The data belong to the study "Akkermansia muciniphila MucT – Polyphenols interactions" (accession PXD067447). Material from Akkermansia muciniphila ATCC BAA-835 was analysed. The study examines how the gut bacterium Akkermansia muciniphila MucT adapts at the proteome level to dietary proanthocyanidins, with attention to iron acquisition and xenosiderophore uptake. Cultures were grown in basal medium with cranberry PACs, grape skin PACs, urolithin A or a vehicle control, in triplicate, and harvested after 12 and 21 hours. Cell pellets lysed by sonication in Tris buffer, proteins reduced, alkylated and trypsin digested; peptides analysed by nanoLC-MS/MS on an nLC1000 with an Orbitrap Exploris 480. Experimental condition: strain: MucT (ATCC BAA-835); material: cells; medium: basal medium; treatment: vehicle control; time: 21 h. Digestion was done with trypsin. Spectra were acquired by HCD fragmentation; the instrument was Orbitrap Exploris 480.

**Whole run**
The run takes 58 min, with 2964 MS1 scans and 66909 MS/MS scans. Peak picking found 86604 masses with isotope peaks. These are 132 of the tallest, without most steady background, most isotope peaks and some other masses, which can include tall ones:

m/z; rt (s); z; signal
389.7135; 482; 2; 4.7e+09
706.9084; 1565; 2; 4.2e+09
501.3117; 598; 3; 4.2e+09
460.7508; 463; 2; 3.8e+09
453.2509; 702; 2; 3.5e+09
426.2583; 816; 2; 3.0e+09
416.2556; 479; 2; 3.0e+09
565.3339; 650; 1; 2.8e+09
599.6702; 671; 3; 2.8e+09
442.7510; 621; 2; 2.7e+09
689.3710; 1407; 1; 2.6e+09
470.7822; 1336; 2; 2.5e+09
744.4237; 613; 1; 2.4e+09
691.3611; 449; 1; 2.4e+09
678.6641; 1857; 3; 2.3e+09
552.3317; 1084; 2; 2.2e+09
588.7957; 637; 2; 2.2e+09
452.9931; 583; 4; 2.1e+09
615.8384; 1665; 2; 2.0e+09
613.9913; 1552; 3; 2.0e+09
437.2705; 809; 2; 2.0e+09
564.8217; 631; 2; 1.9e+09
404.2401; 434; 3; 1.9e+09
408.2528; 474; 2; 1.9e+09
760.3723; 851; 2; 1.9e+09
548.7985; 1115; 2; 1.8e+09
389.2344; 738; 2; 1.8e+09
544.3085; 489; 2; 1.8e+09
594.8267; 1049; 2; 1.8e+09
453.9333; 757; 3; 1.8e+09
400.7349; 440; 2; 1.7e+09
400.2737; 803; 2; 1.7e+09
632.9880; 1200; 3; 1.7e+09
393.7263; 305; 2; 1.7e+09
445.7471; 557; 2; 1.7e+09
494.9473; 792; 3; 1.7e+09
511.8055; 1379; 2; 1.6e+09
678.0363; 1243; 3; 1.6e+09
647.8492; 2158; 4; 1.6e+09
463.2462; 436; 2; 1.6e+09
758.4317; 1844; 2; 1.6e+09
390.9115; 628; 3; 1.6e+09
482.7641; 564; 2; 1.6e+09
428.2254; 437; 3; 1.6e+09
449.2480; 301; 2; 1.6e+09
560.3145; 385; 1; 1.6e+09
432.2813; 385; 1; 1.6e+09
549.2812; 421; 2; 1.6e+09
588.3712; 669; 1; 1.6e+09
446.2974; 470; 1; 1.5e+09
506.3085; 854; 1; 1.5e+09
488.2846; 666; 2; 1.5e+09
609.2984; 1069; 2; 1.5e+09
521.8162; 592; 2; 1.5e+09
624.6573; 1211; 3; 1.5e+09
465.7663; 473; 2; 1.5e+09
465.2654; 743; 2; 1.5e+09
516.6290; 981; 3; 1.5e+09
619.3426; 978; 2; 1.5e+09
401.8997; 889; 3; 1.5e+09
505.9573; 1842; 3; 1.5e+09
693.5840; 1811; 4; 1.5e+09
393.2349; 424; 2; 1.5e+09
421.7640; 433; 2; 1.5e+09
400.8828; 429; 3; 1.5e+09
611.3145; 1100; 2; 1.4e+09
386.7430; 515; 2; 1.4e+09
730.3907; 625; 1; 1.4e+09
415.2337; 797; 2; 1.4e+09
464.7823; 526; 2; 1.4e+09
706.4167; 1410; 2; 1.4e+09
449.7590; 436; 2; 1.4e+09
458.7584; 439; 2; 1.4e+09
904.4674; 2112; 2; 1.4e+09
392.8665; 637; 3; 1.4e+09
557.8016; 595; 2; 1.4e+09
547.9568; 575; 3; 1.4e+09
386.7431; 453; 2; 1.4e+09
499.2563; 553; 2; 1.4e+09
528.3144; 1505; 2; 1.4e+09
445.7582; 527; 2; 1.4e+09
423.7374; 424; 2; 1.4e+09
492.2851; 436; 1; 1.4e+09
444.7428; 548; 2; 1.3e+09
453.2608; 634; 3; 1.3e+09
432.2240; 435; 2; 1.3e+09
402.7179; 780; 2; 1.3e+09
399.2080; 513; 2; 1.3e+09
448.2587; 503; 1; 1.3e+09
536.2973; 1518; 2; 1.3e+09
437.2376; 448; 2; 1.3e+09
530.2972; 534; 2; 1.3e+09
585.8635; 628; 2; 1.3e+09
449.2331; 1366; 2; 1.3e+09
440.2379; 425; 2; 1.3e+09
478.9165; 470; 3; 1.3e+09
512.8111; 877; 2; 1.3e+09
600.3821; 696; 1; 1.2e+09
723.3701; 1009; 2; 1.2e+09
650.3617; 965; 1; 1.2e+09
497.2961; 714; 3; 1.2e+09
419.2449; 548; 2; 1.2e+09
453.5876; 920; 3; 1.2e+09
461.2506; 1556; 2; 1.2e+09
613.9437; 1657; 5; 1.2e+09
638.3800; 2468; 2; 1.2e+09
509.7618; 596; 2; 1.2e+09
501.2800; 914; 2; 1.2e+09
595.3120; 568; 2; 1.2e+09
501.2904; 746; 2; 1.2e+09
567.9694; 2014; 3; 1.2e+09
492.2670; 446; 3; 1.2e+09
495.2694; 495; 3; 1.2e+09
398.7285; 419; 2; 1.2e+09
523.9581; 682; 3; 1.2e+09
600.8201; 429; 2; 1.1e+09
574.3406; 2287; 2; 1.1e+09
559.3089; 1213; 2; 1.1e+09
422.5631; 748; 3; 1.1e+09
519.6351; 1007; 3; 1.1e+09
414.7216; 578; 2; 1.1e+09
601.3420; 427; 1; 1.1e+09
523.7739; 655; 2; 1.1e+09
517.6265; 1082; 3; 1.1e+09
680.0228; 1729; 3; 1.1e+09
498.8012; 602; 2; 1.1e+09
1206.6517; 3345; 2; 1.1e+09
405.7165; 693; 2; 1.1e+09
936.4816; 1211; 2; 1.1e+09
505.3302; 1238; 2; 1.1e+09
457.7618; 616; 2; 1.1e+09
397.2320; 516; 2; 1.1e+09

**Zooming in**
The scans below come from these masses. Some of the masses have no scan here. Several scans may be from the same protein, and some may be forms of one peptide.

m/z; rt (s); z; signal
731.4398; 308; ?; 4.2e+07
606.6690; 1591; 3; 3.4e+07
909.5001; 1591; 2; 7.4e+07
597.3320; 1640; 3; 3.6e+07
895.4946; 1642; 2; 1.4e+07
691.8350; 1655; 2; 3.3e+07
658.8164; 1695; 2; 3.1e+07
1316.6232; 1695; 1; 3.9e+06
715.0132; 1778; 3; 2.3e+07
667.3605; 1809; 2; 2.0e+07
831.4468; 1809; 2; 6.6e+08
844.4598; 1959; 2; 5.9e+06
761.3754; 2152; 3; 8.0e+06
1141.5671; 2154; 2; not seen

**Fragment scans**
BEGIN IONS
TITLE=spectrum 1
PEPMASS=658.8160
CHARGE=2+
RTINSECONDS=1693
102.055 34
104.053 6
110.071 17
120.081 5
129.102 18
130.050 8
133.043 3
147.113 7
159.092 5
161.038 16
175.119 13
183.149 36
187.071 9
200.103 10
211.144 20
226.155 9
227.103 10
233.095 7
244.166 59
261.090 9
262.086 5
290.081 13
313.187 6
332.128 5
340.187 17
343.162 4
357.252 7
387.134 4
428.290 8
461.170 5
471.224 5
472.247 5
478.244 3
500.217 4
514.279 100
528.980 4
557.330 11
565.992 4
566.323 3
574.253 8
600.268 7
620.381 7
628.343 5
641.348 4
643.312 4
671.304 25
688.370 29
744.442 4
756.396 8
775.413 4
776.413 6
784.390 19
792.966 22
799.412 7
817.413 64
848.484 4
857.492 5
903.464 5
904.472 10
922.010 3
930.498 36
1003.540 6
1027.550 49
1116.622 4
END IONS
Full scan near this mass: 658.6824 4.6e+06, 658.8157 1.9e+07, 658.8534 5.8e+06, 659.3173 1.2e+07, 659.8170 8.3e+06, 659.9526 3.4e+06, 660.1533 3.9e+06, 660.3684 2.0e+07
What each peak is: 147.11 (y(1) +K); 244.17 (y(2) +P); 357.25 (y(3) +L); 428.29 (y(4) +A); 557.33 (y(5) +E); 688.37 (y(6) +M); 817.41 (y(7) +E); 930.50 (y(8) +L); 1027.55 (y(9) +P); 514.28 (y(9)^2+); 161.04 (b(2) +CG); 290.08 (b(3) +E); 387.13 (b(4) +P); 500.22 (b(5) +L); 129.10 (y(1)-H2O); 226.16 (y(2)-H2O); 133.04 (a(2)); 262.09 (a(3)); 183.15 (int PL-CO); 187.07 (int GE); 211.14 (int PL); 227.10 (int EP); 233.10 (int EM-CO); 261.09 (int EM); 332.13 (int MEA); 340.19 (int EPL); 461.17 (int EMEA); 471.22 (int PLEM); 600.27 (int PLEME); 671.30 (int PLEMEA); 102.06 (Imm-E); 104.05 (Imm-M)
Candidate peptides:
1. CGEPLEMEALPK (confident)
From: Methylmalonyl-CoA mutase (Amuc_1984, B2UNS9)
Probable co-eluting peptide: AQLVQFGVPAER, 2+, precursor 657.86. Ions: 175.12 (y(1)); 200.10 (b(2)); 313.19 (b(3)); 628.34 (y(6)); 775.41 (y(7)); 903.46 (y(8))

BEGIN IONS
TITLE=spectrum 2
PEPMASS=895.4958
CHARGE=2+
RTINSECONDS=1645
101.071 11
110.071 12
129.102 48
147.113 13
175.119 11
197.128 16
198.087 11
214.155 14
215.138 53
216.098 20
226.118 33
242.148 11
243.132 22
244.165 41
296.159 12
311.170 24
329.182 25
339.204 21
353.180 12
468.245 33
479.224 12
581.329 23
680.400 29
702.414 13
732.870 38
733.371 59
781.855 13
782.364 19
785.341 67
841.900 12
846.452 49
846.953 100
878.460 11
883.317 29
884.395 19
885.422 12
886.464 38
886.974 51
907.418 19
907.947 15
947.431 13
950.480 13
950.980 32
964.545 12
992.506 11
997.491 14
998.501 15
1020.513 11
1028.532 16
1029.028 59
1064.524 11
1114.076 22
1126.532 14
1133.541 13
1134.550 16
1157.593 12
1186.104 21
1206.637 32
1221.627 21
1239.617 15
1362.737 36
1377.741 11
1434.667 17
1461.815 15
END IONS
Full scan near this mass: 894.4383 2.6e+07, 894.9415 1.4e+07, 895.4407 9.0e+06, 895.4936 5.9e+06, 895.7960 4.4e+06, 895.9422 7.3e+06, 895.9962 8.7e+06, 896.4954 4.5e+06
What each peak is: 147.11 (y(1) +K); 702.41 (y(6)); 964.55 (y(8) +YV); 1206.64 (y(10) +NQ); 1362.74 (y(12) +GV); 1461.82 (y(13) +V); 216.10 (b(2) +QS); 329.18 (b(3) +I); 129.10 (y(1)-H2O); 198.09 (b(2)-H2O); 311.17 (b(3)-H2O); 468.25 (b(5)-NH3); 101.07 (a(1)); 886.97 (precursor-NH3^2+)
Candidate peptides:
1. QSIVGVNQYVNLAEKK (probable)
From: Methylmalonyl-CoA mutase (Amuc_1984, B2UNS9)

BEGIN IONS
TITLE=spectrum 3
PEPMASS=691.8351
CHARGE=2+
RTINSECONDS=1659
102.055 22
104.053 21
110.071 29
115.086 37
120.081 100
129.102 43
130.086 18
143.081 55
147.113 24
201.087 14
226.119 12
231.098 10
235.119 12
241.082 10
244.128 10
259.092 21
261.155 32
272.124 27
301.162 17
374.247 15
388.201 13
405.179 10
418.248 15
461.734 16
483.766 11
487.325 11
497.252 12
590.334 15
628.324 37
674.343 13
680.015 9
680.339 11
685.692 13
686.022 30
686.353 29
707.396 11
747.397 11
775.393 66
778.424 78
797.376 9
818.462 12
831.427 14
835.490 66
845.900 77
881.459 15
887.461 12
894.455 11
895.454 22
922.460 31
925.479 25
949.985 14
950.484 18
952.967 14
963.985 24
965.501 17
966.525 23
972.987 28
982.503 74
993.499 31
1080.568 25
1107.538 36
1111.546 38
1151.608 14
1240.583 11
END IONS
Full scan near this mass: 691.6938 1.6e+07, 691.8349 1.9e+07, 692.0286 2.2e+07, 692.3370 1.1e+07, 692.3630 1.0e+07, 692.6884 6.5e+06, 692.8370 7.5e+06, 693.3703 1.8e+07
What each peak is: 147.11 (y(1) +K); 261.16 (y(2) +N); 487.33 (y(4) +LI); 590.33 (y(5) +C); 778.42 (y(7) +ST); 925.48 (y(8) +F); 982.50 (y(9) +G); 1111.55 (y(10) +E); 1240.58 (y(11) +E); 143.08 (b(2) +AA); 272.12 (b(3) +E); 129.10 (y(1)-H2O); 130.09 (y(1)-NH3); 115.09 (a(2)); 244.13 (a(3)); 405.18 (int STCL); 102.06 (Imm-E); 120.08 (Imm-F)
Candidate peptides:
1. AAEEGFSTCLINK (confident)
From: Methylmalonyl-CoA mutase (Amuc_1984, B2UNS9)
Probable co-eluting peptide: GSRPMVFFANMGPLRQHK, 3+, precursor 691.69. Ions: 301.16 (b(3)); 628.32 (b(6)); 775.39 (b(7)); 835.49 (y(7)); 922.46 (b(8)); 966.53 (y(8)); 993.50 (b(9)); 1080.57 (y(9)); 1107.54 (b(10)); 1151.61 (y(10))

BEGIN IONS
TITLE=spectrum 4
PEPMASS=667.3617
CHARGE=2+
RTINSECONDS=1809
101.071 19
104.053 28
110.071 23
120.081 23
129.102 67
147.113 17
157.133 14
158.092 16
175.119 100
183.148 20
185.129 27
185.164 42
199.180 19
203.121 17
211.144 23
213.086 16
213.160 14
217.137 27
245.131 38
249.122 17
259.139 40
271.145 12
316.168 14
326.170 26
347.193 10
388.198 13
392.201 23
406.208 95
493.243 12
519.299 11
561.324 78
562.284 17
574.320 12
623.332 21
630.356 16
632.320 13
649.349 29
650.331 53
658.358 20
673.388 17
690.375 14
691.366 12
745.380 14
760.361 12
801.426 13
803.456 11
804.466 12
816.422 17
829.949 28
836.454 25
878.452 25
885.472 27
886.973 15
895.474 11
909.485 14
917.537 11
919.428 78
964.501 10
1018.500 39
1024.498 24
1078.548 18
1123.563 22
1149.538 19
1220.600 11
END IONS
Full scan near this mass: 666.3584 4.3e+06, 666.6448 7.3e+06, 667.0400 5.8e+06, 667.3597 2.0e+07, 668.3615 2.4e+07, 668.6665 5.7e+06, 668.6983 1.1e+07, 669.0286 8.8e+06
What each peak is: 147.11 (y(1) +K); 347.19 (y(3) +AE); 574.32 (y(5) +NL); 673.39 (y(6) +V); 836.45 (y(7) +Y); 964.50 (y(8) +Q); 1078.55 (y(9) +N); 129.10 (a(2)); 658.36 (precursor-H2O^2+); 101.07 (Imm-Q)
Candidate peptides:
1. VGVNQYVNLAEK (probable)
From: Methylmalonyl-CoA mutase (Amuc_1984, B2UNS9)

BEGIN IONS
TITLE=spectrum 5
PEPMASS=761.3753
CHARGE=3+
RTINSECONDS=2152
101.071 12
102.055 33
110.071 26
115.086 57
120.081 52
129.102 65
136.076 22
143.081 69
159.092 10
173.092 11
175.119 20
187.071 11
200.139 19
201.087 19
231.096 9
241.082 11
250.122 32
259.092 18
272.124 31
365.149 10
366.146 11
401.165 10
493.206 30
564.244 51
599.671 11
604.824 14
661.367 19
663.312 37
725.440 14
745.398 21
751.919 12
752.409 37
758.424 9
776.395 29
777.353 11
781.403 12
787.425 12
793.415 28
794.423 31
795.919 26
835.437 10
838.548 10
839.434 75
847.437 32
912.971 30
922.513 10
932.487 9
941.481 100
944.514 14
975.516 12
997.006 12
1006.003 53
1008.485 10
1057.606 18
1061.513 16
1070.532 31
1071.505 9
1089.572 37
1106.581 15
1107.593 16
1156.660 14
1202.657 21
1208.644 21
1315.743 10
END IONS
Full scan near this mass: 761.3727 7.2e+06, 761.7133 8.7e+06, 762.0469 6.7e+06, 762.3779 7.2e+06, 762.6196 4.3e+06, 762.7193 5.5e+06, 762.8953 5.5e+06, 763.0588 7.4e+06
What each peak is: 250.12 (y(2) +CK); 365.15 (y(3) +D); 493.21 (y(5) +GA); 564.24 (y(6) +A); 663.31 (y(7) +V); 776.40 (y(8) +L); 847.44 (y(9) +A); 1089.57 (y(11) +NK); 1202.66 (y(12) +I); 1315.74 (y(13) +L); 745.40 (y(14)^2+ +C(+71.04)); 795.92 (y(15)^2+ +T); 839.43 (y(16)^2+ +S); 912.97 (y(17)^2+ +F); 941.48 (y(18)^2+ +G); 1006.00 (y(19)^2+ +E); 1070.53 (y(20)^2+ +E); 143.08 (b(2) +AA); 272.12 (b(3) +E); 401.17 (b(4) +E); 129.10 (y(1)-H2O); 997.01 (y(19)-H2O^2+); 1061.51 (y(20)-H2O^2+); 1008.49 (b(20)-NH3^2+); 115.09 (a(2)); 173.09 (int AE-CO); 187.07 (int EG); 200.14 (int KA); 201.09 (int AE); 231.10 (int EE-CO); 241.08 (int EE-H2O); 259.09 (int EE); 102.06 (Imm-E); 120.08 (Imm-F)
Candidate peptides:
1. AAEEGFSTC(+71.04)LINKALVAGADCK (probable)
From: Methylmalonyl-CoA mutase (Amuc_1984, B2UNS9)

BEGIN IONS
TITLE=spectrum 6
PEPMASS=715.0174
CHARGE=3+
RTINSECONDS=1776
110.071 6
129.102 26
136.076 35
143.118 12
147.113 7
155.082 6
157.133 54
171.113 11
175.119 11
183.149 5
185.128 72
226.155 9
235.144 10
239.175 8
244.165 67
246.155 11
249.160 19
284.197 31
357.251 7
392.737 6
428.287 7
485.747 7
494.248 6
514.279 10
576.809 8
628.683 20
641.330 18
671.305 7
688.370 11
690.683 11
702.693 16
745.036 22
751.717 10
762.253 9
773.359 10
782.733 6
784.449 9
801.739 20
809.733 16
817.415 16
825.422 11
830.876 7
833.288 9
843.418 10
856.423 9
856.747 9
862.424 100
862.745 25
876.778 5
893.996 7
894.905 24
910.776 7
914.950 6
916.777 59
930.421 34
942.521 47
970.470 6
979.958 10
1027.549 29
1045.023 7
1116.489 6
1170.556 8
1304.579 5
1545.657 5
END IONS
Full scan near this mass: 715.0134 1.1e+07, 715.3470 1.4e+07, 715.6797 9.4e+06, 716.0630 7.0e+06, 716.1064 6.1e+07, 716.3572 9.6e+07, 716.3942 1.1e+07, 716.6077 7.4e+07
What each peak is: 147.11 (y(1) +K); 244.17 (y(2) +P); 357.25 (y(3) +L); 428.29 (y(4) +A); 688.37 (y(6) +ME); 817.42 (y(7) +E); 773.36 (y(14)^2+); 830.88 (y(15)^2+ +D); 894.91 (y(17)^2+ +GA); 930.42 (y(18)^2+ +A); 979.96 (y(19)^2+ +V); 185.13 (b(2) +AL); 284.20 (b(3) +V); 129.10 (y(1)-H2O); 226.16 (y(2)-H2O); 157.13 (a(2))
Candidate peptides:
1. ALVAGADCKCGE(-18.01)P(+15.99)LEMEALPK (unlikely)
2. ALVAGADCKCGEPLE(-18.01)M(+15.99)EALPK (unlikely)
3. ALVAGADCKCGEPLEM(+15.99)E(-18.01)ALPK (unlikely)
4. ALVAGADCKCGE(-18.01)PLEM(+15.99)EALPK (unlikely)
From: Methylmalonyl-CoA mutase (Amuc_1984, B2UNS9), if the peptide is right

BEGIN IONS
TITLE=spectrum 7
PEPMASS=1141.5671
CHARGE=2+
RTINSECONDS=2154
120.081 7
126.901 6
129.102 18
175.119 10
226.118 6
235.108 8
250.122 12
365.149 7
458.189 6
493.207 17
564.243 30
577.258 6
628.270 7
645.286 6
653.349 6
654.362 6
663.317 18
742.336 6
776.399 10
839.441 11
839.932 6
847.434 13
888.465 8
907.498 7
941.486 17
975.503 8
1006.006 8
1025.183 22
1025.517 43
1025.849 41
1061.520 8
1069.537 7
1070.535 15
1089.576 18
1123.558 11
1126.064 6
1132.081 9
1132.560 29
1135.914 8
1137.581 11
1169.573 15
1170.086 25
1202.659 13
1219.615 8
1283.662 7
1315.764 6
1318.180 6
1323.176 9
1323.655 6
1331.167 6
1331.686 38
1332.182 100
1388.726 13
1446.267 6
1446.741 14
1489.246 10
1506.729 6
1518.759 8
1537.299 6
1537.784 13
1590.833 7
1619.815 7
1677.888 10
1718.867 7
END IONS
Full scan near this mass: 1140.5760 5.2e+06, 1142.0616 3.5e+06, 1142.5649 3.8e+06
Same neutral mass as scan 5, in a different charge state and at about the same time. Shared peaks include scan 5's y(9), y(11), y(12), y(13), y(16)^2+, y(18)^2+, y(19)^2+ and y(20)^2+.
What each peak is: 250.12 (y(2) +CK); 365.15 (y(3) +D); 493.21 (y(5) +GA); 564.24 (y(6) +A); 663.32 (y(7) +V); 776.40 (y(8) +L); 847.43 (y(9) +A); 1089.58 (y(11) +NK); 1202.66 (y(12) +I); 1315.76 (y(13) +L); 1590.83 (y(15) +TC(+71.04)); 1677.89 (y(16) +S); 839.44 (y(16)^2+); 941.49 (y(18)^2+ +GF); 1006.01 (y(19)^2+ +E); 1070.54 (y(20)^2+ +E); 458.19 (b(5)); 1506.73 (b(14)); 1619.82 (b(15) +L); 1718.87 (b(16) +V); 129.10 (y(1)-H2O); 1061.52 (y(20)-H2O^2+); 1132.56 (precursor-H2O^2+); 120.08 (Imm-F)
Candidate peptides:
1. AAEEGFSTC(+71.04)LINKALVAGADCK (likely)
From: Methylmalonyl-CoA mutase (Amuc_1984, B2UNS9), if the peptide is right

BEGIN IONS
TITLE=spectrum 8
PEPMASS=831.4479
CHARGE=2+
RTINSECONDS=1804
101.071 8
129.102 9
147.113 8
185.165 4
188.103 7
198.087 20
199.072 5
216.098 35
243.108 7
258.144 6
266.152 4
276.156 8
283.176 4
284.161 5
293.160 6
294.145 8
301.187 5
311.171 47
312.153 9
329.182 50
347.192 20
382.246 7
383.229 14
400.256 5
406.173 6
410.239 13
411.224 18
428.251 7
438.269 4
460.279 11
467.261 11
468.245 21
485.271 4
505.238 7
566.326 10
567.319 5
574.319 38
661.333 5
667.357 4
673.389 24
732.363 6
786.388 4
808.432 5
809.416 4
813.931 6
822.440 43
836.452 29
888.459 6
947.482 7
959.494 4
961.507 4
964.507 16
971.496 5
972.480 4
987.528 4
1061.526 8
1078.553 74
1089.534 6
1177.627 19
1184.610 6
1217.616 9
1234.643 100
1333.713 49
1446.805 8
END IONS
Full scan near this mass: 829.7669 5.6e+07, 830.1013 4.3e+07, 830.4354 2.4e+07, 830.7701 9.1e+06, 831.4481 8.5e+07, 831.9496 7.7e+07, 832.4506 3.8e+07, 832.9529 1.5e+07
Relative to scan 2, the neutral mass is about 128.10 Da lighter. Shared peaks include scan 2's b(2), b(3) and y(1). Moved by the same mass: that scan's y(6) to 574.32 (y(5) here), y(8) to 836.45 (y(7) here), y(10) to 1078.55 (y(9) here), y(12) to 1234.64 (y(11) here), y(13) to 1333.71 (y(12) here).
What each peak is: 147.11 (y(1) +K); 276.16 (y(2) +E); 347.19 (y(3) +A); 460.28 (y(4) +L); 574.32 (y(5) +N); 673.39 (y(6) +V); 836.45 (y(7) +Y); 964.51 (y(8) +Q); 1078.55 (y(9) +N); 1177.63 (y(10) +V); 1234.64 (y(11) +G); 1333.71 (y(12) +V); 667.36 (y(12)^2+); 1446.81 (y(13) +I); 216.10 (b(2) +QS); 329.18 (b(3) +I); 428.25 (b(4) +V); 485.27 (b(5) +G); 129.10 (y(1)-H2O); 258.14 (y(2)-H2O); 947.48 (y(8)-NH3); 1061.53 (y(9)-NH3); 1217.62 (y(11)-NH3); 198.09 (b(2)-H2O); 199.07 (b(2)-NH3); 311.17 (b(3)-H2O); 312.15 (b(3)-NH3); 410.24 (b(4)-H2O); 411.22 (b(4)-NH3); 467.26 (b(5)-H2O); 468.25 (b(5)-NH3); 566.33 (b(6)-H2O); 567.32 (b(6)-NH3); 808.43 (b(8)-H2O); 809.42 (b(8)-NH3); 971.50 (b(9)-H2O); 972.48 (b(9)-NH3); 1184.61 (b(11)-H2O); 101.07 (a(1)); 188.10 (a(2)); 301.19 (a(3)); 400.26 (a(4)); 822.44 (precursor-H2O^2+); 243.11 (int NQ); 406.17 (int NQY); 505.24 (int VNQY)
Candidate peptides:
1. QSIVGVNQYVNLAEK (confident)
From: Methylmalonyl-CoA mutase (Amuc_1984, B2UNS9)

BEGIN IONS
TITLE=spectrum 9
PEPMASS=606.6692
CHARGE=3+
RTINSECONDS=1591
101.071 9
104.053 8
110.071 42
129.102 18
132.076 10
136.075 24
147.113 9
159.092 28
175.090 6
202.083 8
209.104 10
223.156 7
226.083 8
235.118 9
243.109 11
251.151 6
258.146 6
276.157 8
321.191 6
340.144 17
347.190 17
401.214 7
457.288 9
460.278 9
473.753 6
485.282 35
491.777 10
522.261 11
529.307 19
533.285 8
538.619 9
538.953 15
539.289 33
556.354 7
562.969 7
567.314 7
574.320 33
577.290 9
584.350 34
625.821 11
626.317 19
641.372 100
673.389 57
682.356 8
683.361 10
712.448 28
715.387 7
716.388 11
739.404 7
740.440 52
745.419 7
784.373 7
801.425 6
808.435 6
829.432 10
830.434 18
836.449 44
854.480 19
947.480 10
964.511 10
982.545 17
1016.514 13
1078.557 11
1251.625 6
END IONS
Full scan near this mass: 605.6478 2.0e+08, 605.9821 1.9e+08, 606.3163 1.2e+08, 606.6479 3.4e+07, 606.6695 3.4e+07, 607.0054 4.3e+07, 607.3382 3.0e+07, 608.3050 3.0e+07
Against scan 8, this peptide measures about 156.10 Da heavier. Shared peaks include that scan's y(2), y(3), y(4), y(5), y(6), y(7), y(8) and y(9). Moved by the same mass: that scan's b(3) to 485.28 (b(4) here), b(4) to 584.35 (b(5) here), b(5) to 641.37 (b(6) here).
What each peak is: 147.11 (y(1) +K); 276.16 (y(2) +E); 347.19 (y(3) +A); 460.28 (y(4) +L); 574.32 (y(5) +N); 673.39 (y(6) +V); 836.45 (y(7) +Y); 964.51 (y(8) +Q); 1078.56 (y(9) +N); 485.28 (b(4)); 584.35 (b(5) +V); 641.37 (b(6) +G); 321.19 (b(6)^2+); 740.44 (b(7) +V); 854.48 (b(8) +N); 982.55 (b(9) +Q); 491.78 (b(9)^2+); 129.10 (y(1)-H2O); 258.15 (y(2)-H2O); 947.48 (y(8)-NH3); 473.75 (y(8)-H2O^2+); 715.39 (y(13)-NH3^2+); 457.29 (a(4)); 556.35 (a(5)); 712.45 (a(7)); 243.11 (int NQ); 101.07 (Imm-Q); 136.08 (Imm-Y)
Candidate peptides:
1. RQSIVGVNQYVNLAEK (confident)
From: Methylmalonyl-CoA mutase (Amuc_1984, B2UNS9)

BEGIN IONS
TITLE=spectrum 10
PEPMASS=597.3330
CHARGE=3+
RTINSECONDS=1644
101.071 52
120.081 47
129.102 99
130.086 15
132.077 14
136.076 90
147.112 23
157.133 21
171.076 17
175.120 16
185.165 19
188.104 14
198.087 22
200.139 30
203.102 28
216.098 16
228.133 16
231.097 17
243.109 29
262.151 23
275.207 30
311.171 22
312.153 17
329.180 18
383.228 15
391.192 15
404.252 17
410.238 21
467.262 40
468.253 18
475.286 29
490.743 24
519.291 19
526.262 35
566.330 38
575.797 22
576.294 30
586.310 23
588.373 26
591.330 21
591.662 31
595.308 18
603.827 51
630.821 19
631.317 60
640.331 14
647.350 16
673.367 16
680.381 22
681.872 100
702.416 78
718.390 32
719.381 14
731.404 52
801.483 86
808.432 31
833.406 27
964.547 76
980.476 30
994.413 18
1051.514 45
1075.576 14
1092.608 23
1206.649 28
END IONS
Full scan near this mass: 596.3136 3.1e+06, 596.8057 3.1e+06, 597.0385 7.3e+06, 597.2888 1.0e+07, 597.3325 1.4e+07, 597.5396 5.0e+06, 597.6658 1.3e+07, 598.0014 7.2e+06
Same neutral mass as scan 2, at another charge and at about the same time. The peaks in common include scan 2's b(2), b(3), y(1), y(6), y(8) and y(10).
What each peak is: 147.11 (y(1) +K); 275.21 (y(2) +K); 404.25 (y(3) +E); 475.29 (y(4) +A); 588.37 (y(5) +L); 702.42 (y(6) +N); 801.48 (y(7) +V); 964.55 (y(8) +Y); 1092.61 (y(9) +Q); 1206.65 (y(10) +N); 603.83 (y(10)^2+); 681.87 (y(12)^2+ +GV); 731.40 (y(13)^2+ +V); 216.10 (b(2) +QS); 329.18 (b(3) +I); 129.10 (y(1)-H2O); 130.09 (y(1)-NH3); 1075.58 (y(9)-NH3); 595.31 (y(10)-NH3^2+); 673.37 (y(12)-NH3^2+); 198.09 (b(2)-H2O); 311.17 (b(3)-H2O); 312.15 (b(3)-NH3); 410.24 (b(4)-H2O); 467.26 (b(5)-H2O); 468.25 (b(5)-NH3); 566.33 (b(6)-H2O); 680.38 (b(7)-H2O); 808.43 (b(8)-H2O); 101.07 (a(1)); 188.10 (a(2)); 591.33 (precursor-H2O^3+); 591.66 (precursor-NH3^3+); 200.14 (int NL-CO); 228.13 (int NL); 243.11 (int NQ); 136.08 (Imm-Y)
Candidate peptides:
1. QSIVGVNQYVNLAEKK (confident)
From: Methylmalonyl-CoA mutase (Amuc_1984, B2UNS9)

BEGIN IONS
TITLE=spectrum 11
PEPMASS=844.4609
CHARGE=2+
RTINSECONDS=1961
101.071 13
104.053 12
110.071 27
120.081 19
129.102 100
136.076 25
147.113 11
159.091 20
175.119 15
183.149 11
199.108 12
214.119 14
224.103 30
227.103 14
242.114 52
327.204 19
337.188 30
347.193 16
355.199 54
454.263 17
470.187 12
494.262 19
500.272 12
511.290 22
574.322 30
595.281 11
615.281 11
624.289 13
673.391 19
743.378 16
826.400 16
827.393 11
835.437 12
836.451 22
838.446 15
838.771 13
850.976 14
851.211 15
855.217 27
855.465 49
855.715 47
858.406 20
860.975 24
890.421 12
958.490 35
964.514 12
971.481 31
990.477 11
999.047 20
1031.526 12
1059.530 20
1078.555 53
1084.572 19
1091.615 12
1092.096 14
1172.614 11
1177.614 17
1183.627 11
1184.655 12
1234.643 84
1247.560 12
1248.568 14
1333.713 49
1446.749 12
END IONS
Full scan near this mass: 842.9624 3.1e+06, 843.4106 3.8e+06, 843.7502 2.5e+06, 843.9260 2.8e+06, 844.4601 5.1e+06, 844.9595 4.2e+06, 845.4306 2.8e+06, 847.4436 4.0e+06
Compared with scan 8, the neutral mass is about 26.03 Da heavier. Shared peaks include scan 8's y(5), y(6), y(7), y(8), y(9), y(10), y(11) and y(12). Shifted by that mass: that scan's b(3) to 355.20, b(5) to 511.29.
What each peak is: 147.11 (y(1) +K); 347.19 (y(3) +AE); 574.32 (y(5) +NL); 673.39 (y(6) +V); 836.45 (y(7) +Y); 964.51 (y(8) +Q); 1078.56 (y(9) +N); 1177.61 (y(10) +V); 1234.64 (y(11) +G); 1333.71 (y(12) +V); 242.11 (b(2) +(+26.02)-QS); 355.20 (b(3) +I); 454.26 (b(4) +V); 511.29 (b(5) +G); 129.10 (y(1)-H2O); 224.10 (b(2)-H2O); 337.19 (b(3)-H2O); 494.26 (b(5)-NH3); 214.12 (a(2)); 327.20 (a(3)); 835.44 (precursor-H2O^2+); 101.07 (Imm-Q); 136.08 (Imm-Y)
Candidate peptides:
1. (+26.02)-QSIVGVNQYVNLAEK (probable)
From: Methylmalonyl-CoA mutase (Amuc_1984, B2UNS9)

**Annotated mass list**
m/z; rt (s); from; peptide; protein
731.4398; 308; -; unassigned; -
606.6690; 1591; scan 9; RQSIVGVNQYVNLAEK; Methylmalonyl-CoA mutase (B2UNS9)
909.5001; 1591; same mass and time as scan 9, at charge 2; RQSIVGVNQYVNLAEK; Methylmalonyl-CoA mutase (B2UNS9)
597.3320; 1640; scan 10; QSIVGVNQYVNLAEKK; Methylmalonyl-CoA mutase (B2UNS9)
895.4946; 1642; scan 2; QSIVGVNQYVNLAEKK; Methylmalonyl-CoA mutase (B2UNS9)
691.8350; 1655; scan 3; AAEEGFSTCLINK; Methylmalonyl-CoA mutase (B2UNS9)
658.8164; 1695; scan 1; CGEPLEMEALPK; Methylmalonyl-CoA mutase (B2UNS9)
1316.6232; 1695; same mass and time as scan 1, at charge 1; CGEPLEMEALPK; Methylmalonyl-CoA mutase (B2UNS9)
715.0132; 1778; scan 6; ALVAGADCKCGE(-18.01)P(+15.99)LEMEALPK (only a guess); Methylmalonyl-CoA mutase (B2UNS9), if the peptide is right
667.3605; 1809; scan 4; VGVNQYVNLAEK; Methylmalonyl-CoA mutase (B2UNS9)
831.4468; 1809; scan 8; QSIVGVNQYVNLAEK; Methylmalonyl-CoA mutase (B2UNS9)
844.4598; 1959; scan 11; (+26.02)-QSIVGVNQYVNLAEK; Methylmalonyl-CoA mutase (B2UNS9)
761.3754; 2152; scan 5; AAEEGFSTC(+71.04)LINKALVAGADCK; Methylmalonyl-CoA mutase (B2UNS9)
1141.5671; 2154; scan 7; AAEEGFSTC(+71.04)LINKALVAGADCK (uncertain); Methylmalonyl-CoA mutase (B2UNS9), if the peptide is right

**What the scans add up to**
- Scans 1, 2, 3, 4, 5, 8, 9, 10 and 11: 7 peptides of Methylmalonyl-CoA mutase (Amuc_1984, B2UNS9). These scans cover residues 447-463 and 501-534 of its 684 residues. Scans 6 and 7 may belong here too.